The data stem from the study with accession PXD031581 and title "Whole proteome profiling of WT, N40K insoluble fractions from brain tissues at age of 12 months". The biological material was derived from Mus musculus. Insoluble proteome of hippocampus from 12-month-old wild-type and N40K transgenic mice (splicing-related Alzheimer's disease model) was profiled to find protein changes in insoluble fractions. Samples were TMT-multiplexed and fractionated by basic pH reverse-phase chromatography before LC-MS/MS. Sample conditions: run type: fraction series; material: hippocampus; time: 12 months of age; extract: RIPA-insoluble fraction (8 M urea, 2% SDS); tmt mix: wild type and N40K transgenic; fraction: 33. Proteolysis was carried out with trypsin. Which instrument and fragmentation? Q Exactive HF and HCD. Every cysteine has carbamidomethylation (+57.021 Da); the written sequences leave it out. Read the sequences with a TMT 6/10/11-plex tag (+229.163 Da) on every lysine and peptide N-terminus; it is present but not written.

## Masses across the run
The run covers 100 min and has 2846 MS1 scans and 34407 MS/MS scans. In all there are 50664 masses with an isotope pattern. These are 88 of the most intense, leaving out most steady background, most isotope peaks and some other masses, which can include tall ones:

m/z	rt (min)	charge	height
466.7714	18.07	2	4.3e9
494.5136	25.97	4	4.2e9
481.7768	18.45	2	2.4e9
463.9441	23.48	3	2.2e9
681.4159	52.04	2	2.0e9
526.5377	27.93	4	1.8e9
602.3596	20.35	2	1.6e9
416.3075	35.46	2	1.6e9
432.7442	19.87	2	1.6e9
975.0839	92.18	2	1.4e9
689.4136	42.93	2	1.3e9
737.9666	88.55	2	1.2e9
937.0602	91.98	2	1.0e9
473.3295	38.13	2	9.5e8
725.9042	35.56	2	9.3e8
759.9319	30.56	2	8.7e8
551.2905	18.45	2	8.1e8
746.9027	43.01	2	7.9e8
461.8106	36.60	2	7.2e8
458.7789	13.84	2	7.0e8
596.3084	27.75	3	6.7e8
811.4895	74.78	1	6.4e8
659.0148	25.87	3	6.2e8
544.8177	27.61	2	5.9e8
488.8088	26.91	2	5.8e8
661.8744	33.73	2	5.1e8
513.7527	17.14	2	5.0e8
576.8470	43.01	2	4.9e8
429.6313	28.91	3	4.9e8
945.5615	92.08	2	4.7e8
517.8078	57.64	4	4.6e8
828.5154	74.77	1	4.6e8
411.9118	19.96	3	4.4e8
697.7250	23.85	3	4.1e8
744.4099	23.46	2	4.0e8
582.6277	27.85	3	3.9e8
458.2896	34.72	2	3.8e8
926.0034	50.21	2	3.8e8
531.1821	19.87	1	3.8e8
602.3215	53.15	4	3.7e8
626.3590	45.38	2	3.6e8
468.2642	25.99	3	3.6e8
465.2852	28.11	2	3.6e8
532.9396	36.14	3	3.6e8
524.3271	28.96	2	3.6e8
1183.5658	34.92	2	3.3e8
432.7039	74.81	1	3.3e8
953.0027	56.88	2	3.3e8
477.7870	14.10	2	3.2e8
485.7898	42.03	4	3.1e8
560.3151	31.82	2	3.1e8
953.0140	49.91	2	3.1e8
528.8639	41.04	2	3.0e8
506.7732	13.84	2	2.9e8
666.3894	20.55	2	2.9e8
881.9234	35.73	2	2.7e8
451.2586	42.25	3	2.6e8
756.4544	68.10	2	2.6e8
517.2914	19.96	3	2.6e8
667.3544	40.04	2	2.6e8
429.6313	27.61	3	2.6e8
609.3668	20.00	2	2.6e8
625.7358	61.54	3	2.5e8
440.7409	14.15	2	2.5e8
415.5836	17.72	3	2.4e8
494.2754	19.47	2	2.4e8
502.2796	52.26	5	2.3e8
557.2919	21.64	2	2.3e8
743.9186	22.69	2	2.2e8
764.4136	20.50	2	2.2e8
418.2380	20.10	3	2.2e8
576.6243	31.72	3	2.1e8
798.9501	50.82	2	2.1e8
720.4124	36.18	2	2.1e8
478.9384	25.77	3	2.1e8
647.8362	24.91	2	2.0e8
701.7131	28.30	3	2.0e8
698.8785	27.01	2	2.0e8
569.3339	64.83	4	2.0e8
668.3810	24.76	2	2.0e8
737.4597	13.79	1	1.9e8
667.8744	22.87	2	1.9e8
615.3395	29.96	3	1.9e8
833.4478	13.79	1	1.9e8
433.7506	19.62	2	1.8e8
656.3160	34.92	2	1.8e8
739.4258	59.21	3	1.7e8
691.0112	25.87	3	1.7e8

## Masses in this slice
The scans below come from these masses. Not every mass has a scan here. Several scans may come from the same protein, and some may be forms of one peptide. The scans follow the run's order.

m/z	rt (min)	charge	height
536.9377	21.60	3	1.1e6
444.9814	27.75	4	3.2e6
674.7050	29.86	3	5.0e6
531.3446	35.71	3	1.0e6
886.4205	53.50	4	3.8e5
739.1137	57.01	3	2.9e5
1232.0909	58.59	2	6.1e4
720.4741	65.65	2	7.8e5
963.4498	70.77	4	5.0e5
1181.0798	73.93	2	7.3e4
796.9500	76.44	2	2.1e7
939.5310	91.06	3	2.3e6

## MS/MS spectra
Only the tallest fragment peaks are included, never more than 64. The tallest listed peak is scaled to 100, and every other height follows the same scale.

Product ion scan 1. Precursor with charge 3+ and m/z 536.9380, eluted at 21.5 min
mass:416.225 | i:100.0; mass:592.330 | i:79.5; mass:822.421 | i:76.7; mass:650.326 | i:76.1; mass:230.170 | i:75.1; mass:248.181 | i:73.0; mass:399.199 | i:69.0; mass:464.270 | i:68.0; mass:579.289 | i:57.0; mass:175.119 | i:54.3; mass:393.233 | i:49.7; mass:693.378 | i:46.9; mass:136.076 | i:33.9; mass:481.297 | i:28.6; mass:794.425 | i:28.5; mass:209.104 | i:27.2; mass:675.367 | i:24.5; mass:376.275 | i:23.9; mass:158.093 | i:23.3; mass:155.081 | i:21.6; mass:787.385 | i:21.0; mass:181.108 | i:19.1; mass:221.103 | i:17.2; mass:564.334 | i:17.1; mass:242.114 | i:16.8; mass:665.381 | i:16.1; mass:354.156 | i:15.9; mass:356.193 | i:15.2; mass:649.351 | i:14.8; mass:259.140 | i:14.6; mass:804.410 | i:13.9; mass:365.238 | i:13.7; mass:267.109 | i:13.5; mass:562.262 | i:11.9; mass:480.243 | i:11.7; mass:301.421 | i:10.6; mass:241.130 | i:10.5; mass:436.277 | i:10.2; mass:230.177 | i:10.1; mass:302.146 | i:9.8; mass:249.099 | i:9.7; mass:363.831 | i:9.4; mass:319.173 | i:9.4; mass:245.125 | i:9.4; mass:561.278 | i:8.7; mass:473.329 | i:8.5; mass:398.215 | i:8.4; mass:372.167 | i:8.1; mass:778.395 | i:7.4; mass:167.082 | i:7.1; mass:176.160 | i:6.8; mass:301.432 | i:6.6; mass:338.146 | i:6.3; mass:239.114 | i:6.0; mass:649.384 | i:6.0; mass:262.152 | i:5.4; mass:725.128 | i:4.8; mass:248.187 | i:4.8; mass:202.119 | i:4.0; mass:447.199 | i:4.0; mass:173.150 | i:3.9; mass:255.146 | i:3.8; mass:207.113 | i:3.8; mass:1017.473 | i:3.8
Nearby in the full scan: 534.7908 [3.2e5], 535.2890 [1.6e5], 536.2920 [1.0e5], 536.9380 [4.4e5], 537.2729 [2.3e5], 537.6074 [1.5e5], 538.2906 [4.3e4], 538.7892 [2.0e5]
ID: YAQTQ[Deamidated]HAYPGSR (near certain, 99%)
Fragment matches: 175.119 -> y1, 262.152 -> y2, 319.173 -> y3, 416.225 -> y4, 579.289 -> y5, 650.326 -> y6, 787.385 -> y7, 1017.473 -> y9, 393.233 -> b1, 464.270 -> b2, 592.330 -> b3, 693.378 -> b4, 822.421 -> b5, 480.243 -> b6²⁺, 158.093 -> y1-NH3, 245.125 -> y2-NH3, 302.146 -> y3-NH3, 398.215 -> y4-H2O, 399.199 -> y4-NH3, 561.278 -> y5-H2O, 562.262 -> y5-NH3, 675.367 -> b4-H2O, 804.410 -> b5-H2O, 365.238 -> a1, 436.277 -> a2, 564.334 -> a3, 665.381 -> a4, 794.425 -> a5, 155.081 -> int PG, 181.108 -> int HA-CO, 209.104 -> int HA, 239.114 -> int Q[Deamidated]H-CO, 242.114 -> int PGS, 267.109 -> int Q[Deamidated]H, 338.146 -> int Q[Deamidated]HA, 372.167 -> int HAY, 136.076 -> imm. Y, 230.170 -> tag ion

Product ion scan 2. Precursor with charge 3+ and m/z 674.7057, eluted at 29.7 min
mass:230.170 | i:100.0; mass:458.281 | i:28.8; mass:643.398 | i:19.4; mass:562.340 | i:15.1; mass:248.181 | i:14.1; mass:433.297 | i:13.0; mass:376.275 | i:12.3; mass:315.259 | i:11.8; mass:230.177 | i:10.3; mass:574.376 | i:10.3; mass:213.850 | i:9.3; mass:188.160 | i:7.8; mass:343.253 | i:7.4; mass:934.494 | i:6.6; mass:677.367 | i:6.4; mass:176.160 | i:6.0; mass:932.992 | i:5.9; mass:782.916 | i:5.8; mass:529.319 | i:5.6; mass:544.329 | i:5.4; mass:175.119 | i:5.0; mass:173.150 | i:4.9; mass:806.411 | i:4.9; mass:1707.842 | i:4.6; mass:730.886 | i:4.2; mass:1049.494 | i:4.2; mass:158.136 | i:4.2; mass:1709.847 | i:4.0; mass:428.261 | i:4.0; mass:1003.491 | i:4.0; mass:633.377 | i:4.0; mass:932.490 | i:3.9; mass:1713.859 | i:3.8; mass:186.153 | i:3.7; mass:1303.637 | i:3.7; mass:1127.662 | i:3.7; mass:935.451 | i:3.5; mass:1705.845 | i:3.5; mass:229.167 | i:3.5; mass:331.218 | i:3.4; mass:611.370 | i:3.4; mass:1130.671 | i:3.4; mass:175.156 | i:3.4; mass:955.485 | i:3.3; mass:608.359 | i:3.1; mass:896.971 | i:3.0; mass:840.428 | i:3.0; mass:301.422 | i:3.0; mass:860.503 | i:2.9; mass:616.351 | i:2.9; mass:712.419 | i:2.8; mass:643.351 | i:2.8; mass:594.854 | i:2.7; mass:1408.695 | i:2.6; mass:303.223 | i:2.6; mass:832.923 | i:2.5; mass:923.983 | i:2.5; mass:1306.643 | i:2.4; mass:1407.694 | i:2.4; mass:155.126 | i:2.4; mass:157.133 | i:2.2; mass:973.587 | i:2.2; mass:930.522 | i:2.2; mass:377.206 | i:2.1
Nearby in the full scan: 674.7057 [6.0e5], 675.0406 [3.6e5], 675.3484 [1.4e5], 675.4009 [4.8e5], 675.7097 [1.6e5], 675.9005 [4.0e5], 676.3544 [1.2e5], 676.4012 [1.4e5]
ID: IDASKNEEDEGK (near certain, 99%)
Fragment matches: 376.275 -> y1, 433.297 -> y2, 562.340 -> y3, 677.367 -> y4, 806.411 -> y5, 935.451 -> y6, 1049.494 -> y7, 782.916 -> y10²⁺, 840.428 -> y11²⁺, 343.253 -> b1, 458.281 -> b2, 529.319 -> b3, 616.351 -> b4, 544.329 -> b6²⁺, 730.886 -> b9²⁺, 315.259 -> a1, 230.170 -> tag ion

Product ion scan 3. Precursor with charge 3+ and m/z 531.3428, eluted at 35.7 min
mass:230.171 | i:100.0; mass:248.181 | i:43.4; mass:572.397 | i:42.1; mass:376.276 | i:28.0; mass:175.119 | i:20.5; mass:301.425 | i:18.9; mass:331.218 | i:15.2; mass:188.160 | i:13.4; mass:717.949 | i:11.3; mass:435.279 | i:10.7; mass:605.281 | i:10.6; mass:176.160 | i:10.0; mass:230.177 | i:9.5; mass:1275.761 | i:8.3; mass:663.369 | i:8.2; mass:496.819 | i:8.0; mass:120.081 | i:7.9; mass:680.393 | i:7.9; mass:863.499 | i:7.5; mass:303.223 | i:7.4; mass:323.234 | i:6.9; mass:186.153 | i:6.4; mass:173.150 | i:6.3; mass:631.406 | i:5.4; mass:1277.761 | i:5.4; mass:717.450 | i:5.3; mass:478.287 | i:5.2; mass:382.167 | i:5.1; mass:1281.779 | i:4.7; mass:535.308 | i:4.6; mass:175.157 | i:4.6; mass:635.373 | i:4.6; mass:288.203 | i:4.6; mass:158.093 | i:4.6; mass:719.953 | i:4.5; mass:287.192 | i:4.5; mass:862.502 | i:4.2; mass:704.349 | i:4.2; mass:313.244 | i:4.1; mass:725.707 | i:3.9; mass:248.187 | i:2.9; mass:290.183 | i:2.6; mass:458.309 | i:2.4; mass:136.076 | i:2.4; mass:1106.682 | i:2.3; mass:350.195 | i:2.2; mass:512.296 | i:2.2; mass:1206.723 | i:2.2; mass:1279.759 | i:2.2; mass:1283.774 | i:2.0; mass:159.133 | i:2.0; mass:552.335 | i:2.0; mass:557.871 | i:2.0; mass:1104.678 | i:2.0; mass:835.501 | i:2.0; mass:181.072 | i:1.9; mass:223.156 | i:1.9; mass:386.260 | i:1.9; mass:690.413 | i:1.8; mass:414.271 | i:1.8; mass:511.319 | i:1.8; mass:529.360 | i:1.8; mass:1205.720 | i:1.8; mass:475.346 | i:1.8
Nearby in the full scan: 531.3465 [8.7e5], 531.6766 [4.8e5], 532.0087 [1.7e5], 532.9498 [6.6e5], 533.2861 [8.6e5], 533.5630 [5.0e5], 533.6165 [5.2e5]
ID: TFGQKPVK (near certain, 99%)
Fragment matches: 376.276 -> y1, 475.346 -> y2, 572.397 -> y3, 529.360 -> y5²⁺, 557.871 -> y6²⁺, 631.406 -> y7²⁺, 331.218 -> b1, 478.287 -> b2, 535.308 -> b3, 663.369 -> b4, 303.223 -> a1, 635.373 -> a4, 690.413 -> int FGQK, 120.081 -> imm. F, 230.171 -> tag ion

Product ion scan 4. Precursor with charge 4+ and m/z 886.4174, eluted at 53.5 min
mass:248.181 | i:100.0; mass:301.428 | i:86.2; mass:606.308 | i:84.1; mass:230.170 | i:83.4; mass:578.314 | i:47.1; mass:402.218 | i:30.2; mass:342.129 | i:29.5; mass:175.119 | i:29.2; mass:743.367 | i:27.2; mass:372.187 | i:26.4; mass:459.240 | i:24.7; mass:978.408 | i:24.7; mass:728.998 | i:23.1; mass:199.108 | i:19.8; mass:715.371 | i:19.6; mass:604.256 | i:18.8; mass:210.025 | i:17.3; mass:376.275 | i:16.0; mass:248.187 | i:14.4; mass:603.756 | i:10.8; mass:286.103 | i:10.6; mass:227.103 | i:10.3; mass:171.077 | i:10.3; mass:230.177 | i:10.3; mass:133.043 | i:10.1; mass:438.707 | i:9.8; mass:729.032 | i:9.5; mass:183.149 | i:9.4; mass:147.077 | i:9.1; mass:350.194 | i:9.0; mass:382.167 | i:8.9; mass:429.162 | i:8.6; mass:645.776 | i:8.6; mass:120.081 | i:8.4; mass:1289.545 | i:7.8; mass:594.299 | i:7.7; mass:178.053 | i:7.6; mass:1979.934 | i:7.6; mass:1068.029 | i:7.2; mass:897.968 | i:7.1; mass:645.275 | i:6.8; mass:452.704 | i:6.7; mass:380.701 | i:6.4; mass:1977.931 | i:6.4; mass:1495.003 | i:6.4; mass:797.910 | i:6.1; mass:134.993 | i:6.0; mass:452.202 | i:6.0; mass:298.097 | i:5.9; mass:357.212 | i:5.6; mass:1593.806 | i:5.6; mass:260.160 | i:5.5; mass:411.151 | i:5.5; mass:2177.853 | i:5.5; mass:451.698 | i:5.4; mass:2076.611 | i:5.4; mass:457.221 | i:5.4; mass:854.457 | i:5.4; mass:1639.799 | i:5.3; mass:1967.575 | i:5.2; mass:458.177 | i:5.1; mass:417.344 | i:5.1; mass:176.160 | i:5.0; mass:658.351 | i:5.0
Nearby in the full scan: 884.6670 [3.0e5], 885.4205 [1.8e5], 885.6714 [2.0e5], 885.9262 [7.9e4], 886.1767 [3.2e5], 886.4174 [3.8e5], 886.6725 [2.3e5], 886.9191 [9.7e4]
ID: GDGFHCTSDTVPEDSISGLKPCEYQQR isolated at M+1 (very likely, 90%)
Fragment matches: 175.119 -> y1, 594.299 -> y4, 797.910 -> y11²⁺, 854.457 -> y12²⁺, 897.968 -> y13²⁺, 402.218 -> b2, 459.240 -> b3, 606.308 -> b4, 743.367 -> b5, 372.187 -> b5²⁺, 452.202 -> b6²⁺, 603.756 -> b9²⁺, 1289.545 -> b10-H2O, 645.275 -> b10-H2O²⁺, 578.314 -> a4, 715.371 -> a5, 342.129 -> int PED, 429.162 -> int PEDS, 120.081 -> imm. F, 133.043 -> imm. C(cam), 230.170 -> tag ion, 452.704 -> b6²⁺ M+1, 604.256 -> b9²⁺ M+1, 645.776 -> b10-H2O²⁺ M+1

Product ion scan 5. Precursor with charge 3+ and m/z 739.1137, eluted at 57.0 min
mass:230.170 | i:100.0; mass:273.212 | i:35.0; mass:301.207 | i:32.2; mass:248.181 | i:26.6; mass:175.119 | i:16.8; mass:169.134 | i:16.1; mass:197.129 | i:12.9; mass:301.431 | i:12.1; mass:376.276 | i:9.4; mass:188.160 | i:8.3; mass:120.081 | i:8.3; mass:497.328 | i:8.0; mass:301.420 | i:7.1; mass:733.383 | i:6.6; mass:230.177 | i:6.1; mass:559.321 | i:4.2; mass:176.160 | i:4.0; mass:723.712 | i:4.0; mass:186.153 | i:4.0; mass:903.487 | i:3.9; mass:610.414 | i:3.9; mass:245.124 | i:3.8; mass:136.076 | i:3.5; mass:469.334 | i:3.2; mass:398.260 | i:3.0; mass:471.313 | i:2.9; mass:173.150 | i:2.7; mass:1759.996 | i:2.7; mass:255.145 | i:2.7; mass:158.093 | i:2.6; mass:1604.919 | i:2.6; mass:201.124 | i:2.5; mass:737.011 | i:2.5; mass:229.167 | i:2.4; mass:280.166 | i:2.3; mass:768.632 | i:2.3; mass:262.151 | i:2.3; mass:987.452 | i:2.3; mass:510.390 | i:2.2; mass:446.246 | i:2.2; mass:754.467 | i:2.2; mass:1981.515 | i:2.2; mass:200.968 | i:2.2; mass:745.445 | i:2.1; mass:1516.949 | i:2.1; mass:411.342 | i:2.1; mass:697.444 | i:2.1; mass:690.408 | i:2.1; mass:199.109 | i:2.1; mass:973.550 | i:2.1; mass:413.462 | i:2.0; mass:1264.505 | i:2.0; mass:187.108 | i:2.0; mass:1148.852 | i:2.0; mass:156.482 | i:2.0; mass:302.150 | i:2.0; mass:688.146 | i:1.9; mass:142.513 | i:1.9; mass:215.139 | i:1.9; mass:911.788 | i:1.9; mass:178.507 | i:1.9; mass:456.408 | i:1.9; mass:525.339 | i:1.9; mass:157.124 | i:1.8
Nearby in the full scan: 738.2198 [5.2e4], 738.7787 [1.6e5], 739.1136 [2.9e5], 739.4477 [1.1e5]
ID: APVISGVTKAVSSPTVSR isolated at M+1 (near certain, 99%)
Fragment matches: 175.119 -> y1, 262.151 -> y2, 559.321 -> y5, 280.166 -> y5²⁺, 733.383 -> y7, 903.487 -> y9, 1604.919 -> y14, 301.207 -> b1, 398.260 -> b2, 497.328 -> b3, 610.414 -> b4, 697.444 -> b5, 754.467 -> b6, 158.093 -> y1-NH3, 245.124 -> y2-NH3, 273.212 -> a1, 469.334 -> a3, 230.170 -> tag ion

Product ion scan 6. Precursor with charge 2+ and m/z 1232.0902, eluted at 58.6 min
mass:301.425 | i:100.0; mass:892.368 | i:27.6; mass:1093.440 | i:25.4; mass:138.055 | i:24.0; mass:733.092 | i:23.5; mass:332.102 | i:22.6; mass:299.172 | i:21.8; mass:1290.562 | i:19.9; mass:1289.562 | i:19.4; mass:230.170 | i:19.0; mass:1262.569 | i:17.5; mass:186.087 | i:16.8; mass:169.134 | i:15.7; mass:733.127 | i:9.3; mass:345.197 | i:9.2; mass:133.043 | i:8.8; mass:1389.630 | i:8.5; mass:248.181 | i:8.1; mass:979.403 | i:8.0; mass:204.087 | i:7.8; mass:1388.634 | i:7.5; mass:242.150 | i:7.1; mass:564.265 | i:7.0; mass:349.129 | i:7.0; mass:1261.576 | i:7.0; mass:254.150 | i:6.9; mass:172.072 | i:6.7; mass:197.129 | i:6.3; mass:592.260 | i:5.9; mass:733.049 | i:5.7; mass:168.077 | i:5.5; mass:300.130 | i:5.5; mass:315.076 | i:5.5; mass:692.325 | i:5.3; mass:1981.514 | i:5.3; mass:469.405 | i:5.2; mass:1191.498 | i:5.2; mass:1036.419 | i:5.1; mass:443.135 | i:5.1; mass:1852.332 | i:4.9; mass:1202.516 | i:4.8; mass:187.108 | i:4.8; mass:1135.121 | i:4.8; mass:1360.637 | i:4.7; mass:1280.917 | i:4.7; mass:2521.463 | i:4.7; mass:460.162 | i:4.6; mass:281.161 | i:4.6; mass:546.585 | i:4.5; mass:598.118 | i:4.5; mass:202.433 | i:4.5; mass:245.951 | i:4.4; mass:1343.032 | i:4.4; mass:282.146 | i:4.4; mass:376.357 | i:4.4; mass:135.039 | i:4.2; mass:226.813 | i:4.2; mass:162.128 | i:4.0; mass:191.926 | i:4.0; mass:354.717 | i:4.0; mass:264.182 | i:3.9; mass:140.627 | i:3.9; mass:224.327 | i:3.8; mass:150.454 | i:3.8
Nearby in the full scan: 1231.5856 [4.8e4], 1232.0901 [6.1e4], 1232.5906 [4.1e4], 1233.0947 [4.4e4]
ID: DSCQGDSGGPVVCNGQLQGIVS (very likely, 85%)
Fragment matches: 345.197 -> b1, 592.260 -> b3, 892.368 -> b6, 979.403 -> b7, 1036.419 -> b8, 1093.440 -> b9, 1289.562 -> b11, 1388.634 -> b12, 187.108 -> y2-H2O, 564.265 -> a3, 1261.576 -> a11, 1360.637 -> a12, 133.043 -> imm. C(cam), 230.170 -> tag ion, 1290.562 -> b11 M+1, 1389.630 -> b12 M+1

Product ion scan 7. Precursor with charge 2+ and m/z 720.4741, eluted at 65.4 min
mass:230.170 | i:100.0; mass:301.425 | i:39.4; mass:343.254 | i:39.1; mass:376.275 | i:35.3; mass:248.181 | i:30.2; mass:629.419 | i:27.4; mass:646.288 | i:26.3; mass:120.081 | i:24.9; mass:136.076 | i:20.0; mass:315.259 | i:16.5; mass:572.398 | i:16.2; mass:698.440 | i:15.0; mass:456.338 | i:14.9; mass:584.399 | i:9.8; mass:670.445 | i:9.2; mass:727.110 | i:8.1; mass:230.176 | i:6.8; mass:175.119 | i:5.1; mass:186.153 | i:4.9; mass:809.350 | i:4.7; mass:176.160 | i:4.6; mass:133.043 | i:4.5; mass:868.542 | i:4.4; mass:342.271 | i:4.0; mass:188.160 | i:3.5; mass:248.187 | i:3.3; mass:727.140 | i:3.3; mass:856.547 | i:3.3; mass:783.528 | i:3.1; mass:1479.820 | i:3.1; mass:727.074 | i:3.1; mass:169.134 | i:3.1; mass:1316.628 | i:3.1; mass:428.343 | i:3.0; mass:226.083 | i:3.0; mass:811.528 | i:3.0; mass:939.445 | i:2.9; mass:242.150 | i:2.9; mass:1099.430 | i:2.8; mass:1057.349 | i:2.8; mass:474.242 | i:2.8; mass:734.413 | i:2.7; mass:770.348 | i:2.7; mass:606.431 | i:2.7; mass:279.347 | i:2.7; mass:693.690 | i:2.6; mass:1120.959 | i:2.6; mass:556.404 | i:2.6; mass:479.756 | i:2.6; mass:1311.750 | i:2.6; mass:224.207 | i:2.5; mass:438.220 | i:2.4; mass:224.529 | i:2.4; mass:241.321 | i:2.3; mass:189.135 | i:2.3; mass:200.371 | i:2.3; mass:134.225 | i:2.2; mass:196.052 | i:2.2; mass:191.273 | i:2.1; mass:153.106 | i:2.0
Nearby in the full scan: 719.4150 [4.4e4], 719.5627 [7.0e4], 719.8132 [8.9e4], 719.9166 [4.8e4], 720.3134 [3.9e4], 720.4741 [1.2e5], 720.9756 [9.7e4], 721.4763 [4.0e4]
ID: LIQNLGPVK (near certain, 99%)
Fragment matches: 376.275 -> y1, 572.398 -> y3, 629.419 -> y4, 856.547 -> y6, 343.254 -> b1, 456.338 -> b2, 584.399 -> b3, 698.440 -> b4, 811.528 -> b5, 868.542 -> b6, 315.259 -> a1, 428.343 -> a2, 556.404 -> a3, 670.445 -> a4, 783.528 -> a5, 230.170 -> tag ion

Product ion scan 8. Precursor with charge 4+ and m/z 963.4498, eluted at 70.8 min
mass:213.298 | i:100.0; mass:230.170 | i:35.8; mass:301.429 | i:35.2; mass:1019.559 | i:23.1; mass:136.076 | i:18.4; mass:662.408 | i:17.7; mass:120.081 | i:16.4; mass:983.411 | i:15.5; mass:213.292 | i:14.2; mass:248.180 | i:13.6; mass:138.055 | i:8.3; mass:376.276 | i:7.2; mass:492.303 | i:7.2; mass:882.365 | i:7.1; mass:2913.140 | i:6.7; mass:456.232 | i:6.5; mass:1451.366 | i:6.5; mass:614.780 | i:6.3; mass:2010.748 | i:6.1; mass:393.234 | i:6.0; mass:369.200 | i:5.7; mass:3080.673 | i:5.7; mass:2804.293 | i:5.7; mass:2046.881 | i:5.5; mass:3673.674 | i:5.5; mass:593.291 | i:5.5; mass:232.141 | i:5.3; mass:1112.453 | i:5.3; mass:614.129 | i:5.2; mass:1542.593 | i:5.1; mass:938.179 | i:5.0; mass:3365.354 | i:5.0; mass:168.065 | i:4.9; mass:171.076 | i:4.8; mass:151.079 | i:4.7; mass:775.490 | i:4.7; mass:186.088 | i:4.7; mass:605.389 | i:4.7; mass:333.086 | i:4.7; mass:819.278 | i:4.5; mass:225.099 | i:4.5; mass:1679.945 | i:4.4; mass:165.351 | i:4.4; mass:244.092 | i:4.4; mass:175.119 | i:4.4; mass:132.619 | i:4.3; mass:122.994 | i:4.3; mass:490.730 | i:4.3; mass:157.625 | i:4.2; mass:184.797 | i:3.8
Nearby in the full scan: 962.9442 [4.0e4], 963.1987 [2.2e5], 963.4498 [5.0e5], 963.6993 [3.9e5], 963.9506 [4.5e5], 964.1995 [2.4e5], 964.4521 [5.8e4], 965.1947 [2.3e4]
ID: YVIGLEDHVGSNDQVFTYN[Deamidated]GANLETCEHSHGR isolated at M+2 (toss-up, 50%); or YVIGLEDHVGSN[Deamidated]DQVFTYNGANLETCEHSHGR isolated at M+2 (long shot, 20%); or YVIGLEDHVGSNDQVFTYNGAN[Deamidated]LETCEHSHGR isolated at M+2 (long shot, 10%); or YVIGLEDHVGSNDQ[Deamidated]VFTYNGANLETCEHSHGR isolated at M+2 (long shot, 5%)
Fragment matches for the first candidate: 175.119 -> y1, 232.141 -> y2, 369.200 -> y3, 456.232 -> y4, 593.291 -> y5, 882.365 -> y7, 983.411 -> y8, 1112.453 -> y9, 393.234 -> b1, 492.303 -> b2, 605.389 -> b3, 662.408 -> b4, 775.490 -> b5, 1019.559 -> b7, 244.092 -> int N[Deamidated]GA, 120.081 -> imm. F, 136.076 -> imm. Y, 230.170 -> tag ion

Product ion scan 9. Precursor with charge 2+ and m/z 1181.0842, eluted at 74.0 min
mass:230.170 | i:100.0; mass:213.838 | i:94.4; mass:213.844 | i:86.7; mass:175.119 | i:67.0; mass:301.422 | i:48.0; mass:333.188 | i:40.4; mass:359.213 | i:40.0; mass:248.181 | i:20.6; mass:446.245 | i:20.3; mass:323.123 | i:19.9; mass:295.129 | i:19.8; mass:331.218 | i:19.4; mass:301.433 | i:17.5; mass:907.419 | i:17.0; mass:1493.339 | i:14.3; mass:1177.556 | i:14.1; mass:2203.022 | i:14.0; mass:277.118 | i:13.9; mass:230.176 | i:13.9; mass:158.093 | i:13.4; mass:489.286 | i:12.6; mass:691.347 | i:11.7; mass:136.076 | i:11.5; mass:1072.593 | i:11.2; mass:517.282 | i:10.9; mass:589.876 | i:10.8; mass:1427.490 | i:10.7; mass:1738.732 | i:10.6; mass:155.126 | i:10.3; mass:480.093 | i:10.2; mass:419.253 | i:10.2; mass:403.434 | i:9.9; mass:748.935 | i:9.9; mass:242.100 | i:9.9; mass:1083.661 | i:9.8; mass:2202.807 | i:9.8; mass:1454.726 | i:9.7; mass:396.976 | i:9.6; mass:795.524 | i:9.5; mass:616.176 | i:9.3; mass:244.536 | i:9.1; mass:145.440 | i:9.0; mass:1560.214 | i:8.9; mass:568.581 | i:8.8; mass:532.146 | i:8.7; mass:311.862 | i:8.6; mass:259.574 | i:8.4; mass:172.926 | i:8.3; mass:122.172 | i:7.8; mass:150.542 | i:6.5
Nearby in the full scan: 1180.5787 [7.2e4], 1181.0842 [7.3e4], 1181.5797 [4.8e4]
ID: ESASSSEVTSAVYNAVSEGTR isolated at M+1 (likely, 80%)
Fragment matches: 175.119 -> y1, 333.188 -> y3, 359.213 -> b1, 446.245 -> b2, 517.282 -> b3, 691.347 -> b5, 907.419 -> b7, 158.093 -> y1-NH3, 331.218 -> a1, 489.286 -> a3, 136.076 -> imm. Y, 230.170 -> tag ion

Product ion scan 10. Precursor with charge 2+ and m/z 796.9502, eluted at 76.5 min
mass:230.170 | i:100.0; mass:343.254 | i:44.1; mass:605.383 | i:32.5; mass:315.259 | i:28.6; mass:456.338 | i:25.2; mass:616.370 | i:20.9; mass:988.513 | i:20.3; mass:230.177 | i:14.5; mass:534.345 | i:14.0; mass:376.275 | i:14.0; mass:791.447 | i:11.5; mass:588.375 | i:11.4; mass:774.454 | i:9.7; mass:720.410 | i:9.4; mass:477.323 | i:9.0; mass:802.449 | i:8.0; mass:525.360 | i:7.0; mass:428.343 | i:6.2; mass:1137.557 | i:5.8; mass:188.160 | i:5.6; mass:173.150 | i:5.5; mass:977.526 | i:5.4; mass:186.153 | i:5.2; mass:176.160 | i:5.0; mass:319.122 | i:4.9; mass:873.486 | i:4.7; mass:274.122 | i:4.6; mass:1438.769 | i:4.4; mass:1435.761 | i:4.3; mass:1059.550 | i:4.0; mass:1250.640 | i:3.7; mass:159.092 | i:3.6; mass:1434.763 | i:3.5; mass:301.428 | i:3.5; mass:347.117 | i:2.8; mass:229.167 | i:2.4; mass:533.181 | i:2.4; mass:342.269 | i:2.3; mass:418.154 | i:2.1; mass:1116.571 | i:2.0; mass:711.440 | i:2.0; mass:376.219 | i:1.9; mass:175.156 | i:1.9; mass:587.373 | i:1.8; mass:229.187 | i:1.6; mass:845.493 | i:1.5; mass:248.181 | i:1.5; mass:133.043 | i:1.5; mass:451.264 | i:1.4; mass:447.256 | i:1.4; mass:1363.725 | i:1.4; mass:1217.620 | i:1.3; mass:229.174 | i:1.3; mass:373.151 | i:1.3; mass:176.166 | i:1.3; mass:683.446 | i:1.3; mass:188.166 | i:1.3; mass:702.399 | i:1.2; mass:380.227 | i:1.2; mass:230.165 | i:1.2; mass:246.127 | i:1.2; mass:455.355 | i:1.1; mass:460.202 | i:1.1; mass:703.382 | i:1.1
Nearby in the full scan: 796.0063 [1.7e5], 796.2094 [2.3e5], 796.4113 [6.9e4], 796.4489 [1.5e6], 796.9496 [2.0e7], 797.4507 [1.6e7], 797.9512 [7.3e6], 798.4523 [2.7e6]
ID: LLCWADAGTK (near certain, 99%)
Fragment matches: 376.275 -> y1, 477.323 -> y2, 534.345 -> y3, 605.383 -> y4, 720.410 -> y5, 791.447 -> y6, 977.526 -> y7, 1137.557 -> y8, 1250.640 -> y9, 343.254 -> b1, 456.338 -> b2, 616.370 -> b3, 802.449 -> b4, 873.486 -> b5, 988.513 -> b6, 1059.550 -> b7, 1116.571 -> b8, 1217.620 -> b9, 587.373 -> y4-H2O, 702.399 -> y5-H2O, 703.382 -> y5-NH3, 315.259 -> a1, 428.343 -> a2, 588.375 -> a3, 774.454 -> a4, 845.493 -> a5, 246.127 -> int LC-CO, 274.122 -> int LC, 319.122 -> int CW-CO, 347.117 -> int CW, 373.151 -> int WAD, 418.154 -> int CWA, 460.202 -> int LCW, 533.181 -> int CWAD, 133.043 -> imm. C(cam), 159.092 -> imm. W, 230.170 -> tag ion

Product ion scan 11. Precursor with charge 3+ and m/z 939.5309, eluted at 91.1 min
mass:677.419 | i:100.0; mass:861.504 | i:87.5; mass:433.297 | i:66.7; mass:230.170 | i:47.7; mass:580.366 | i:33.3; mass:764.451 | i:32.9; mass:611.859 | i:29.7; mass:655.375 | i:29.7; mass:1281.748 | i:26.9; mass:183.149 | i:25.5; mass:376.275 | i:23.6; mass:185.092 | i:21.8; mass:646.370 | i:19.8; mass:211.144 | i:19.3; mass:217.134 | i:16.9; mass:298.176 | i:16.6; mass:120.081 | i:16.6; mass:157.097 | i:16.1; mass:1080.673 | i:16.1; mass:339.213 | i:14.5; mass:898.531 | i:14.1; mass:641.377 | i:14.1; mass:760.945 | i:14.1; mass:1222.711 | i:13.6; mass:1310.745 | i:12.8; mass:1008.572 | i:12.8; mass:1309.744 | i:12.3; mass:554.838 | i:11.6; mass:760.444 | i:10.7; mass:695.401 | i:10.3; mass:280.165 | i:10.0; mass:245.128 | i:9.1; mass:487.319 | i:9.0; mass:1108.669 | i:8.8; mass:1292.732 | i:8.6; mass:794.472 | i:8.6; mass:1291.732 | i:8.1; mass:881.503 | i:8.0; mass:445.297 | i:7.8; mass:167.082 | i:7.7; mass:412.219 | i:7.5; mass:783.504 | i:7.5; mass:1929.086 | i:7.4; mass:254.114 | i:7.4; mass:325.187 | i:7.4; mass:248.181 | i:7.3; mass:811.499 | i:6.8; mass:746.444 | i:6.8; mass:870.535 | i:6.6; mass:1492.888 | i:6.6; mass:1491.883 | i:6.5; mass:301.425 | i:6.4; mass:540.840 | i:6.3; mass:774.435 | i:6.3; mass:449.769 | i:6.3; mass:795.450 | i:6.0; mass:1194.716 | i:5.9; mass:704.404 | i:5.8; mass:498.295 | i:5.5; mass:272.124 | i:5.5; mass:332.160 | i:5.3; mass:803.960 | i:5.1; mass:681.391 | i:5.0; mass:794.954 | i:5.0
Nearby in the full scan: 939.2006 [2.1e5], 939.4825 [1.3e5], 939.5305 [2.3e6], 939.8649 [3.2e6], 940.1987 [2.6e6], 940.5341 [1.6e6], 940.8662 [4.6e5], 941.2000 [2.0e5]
ID: TRPGAVSPLNSPLSTTFPSPFGK (near certain, 99%)
Fragment matches: 376.275 -> y1, 433.297 -> y2, 580.366 -> y3, 677.419 -> y4, 339.213 -> y4²⁺, 764.451 -> y5, 861.504 -> y6, 1008.572 -> y7, 487.319 -> b2, 811.499 -> b6, 898.531 -> b7, 449.769 -> b7²⁺, 498.295 -> b8²⁺, 1108.669 -> b9, 554.838 -> b9²⁺, 1222.711 -> b10, 611.859 -> b10²⁺, 1309.744 -> b11, 655.375 -> b11²⁺, 760.444 -> b13²⁺, 803.960 -> b14²⁺, 746.444 -> y5-H2O, 695.401 -> b5-NH3, 794.472 -> b6-NH3, 881.503 -> b7-NH3, 1291.732 -> b11-H2O, 646.370 -> b11-H2O²⁺, 794.954 -> b14-H2O²⁺, 795.450 -> b14-NH3²⁺, 783.504 -> a6, 870.535 -> a7, 1080.673 -> a9, 1194.716 -> a10, 1281.748 -> a11, 157.097 -> int SP-CO, 167.082 -> int SP-H2O, 183.149 -> int PL-CO, 185.092 -> int SP, 211.144 -> int PL, 217.134 -> int FP-CO, 245.128 -> int FP, 280.165 -> int SPL-H2O, 298.176 -> int SPL, 325.187 -> int PLN, 332.160 -> int FPS, 412.219 -> int SPLN, 120.081 -> imm. F, 230.170 -> tag ion, 760.945 -> b13²⁺ M+1, 1292.732 -> b11-H2O M+1, 1310.745 -> b11 M+1

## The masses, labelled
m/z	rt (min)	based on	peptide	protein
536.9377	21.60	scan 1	YAQTQ[Deamidated]HAYPGSR	Nid2
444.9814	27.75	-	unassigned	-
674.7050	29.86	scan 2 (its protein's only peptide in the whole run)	IDASKNEEDEGK	Hnrnpd (rests on one peptide)
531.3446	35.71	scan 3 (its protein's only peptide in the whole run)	TFGQKPVK	Smarcb1 (rests on one peptide)
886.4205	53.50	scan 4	GDGFHCTSDTVPEDSISGLKPCEYQQR isolated at M+1	Nid2
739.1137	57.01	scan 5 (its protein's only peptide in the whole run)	APVISGVTKAVSSPTVSR isolated at M+1	Tppp (rests on one peptide)
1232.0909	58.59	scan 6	DSCQGDSGGPVVCNGQLQGIVS	Trypsin (P00761) of Sus scrofa (or a close relative), a contaminant
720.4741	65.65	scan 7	LIQNLGPVK	Inpp1
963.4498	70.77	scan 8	YVIGLEDHVGSNDQVFTYN[Deamidated]GANLETCEHSHGR isolated at M+2 (uncertain)	Nid2
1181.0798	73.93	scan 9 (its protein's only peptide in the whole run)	ESASSSEVTSAVYNAVSEGTR isolated at M+1 (uncertain)	Slc39a6, if the peptide is right (rests on one peptide)
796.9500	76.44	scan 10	LLCWADAGTK	Nid2
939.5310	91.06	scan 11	TRPGAVSPLNSPLSTTFPSPFGK	Trio

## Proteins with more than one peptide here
- Scans 1, 4, 8 and 10: 4 peptides of Nidogen-2 (Nid2, O88322). These scans cover residues 486-517, 947-985 and 1315-1324 of its 1403 residues.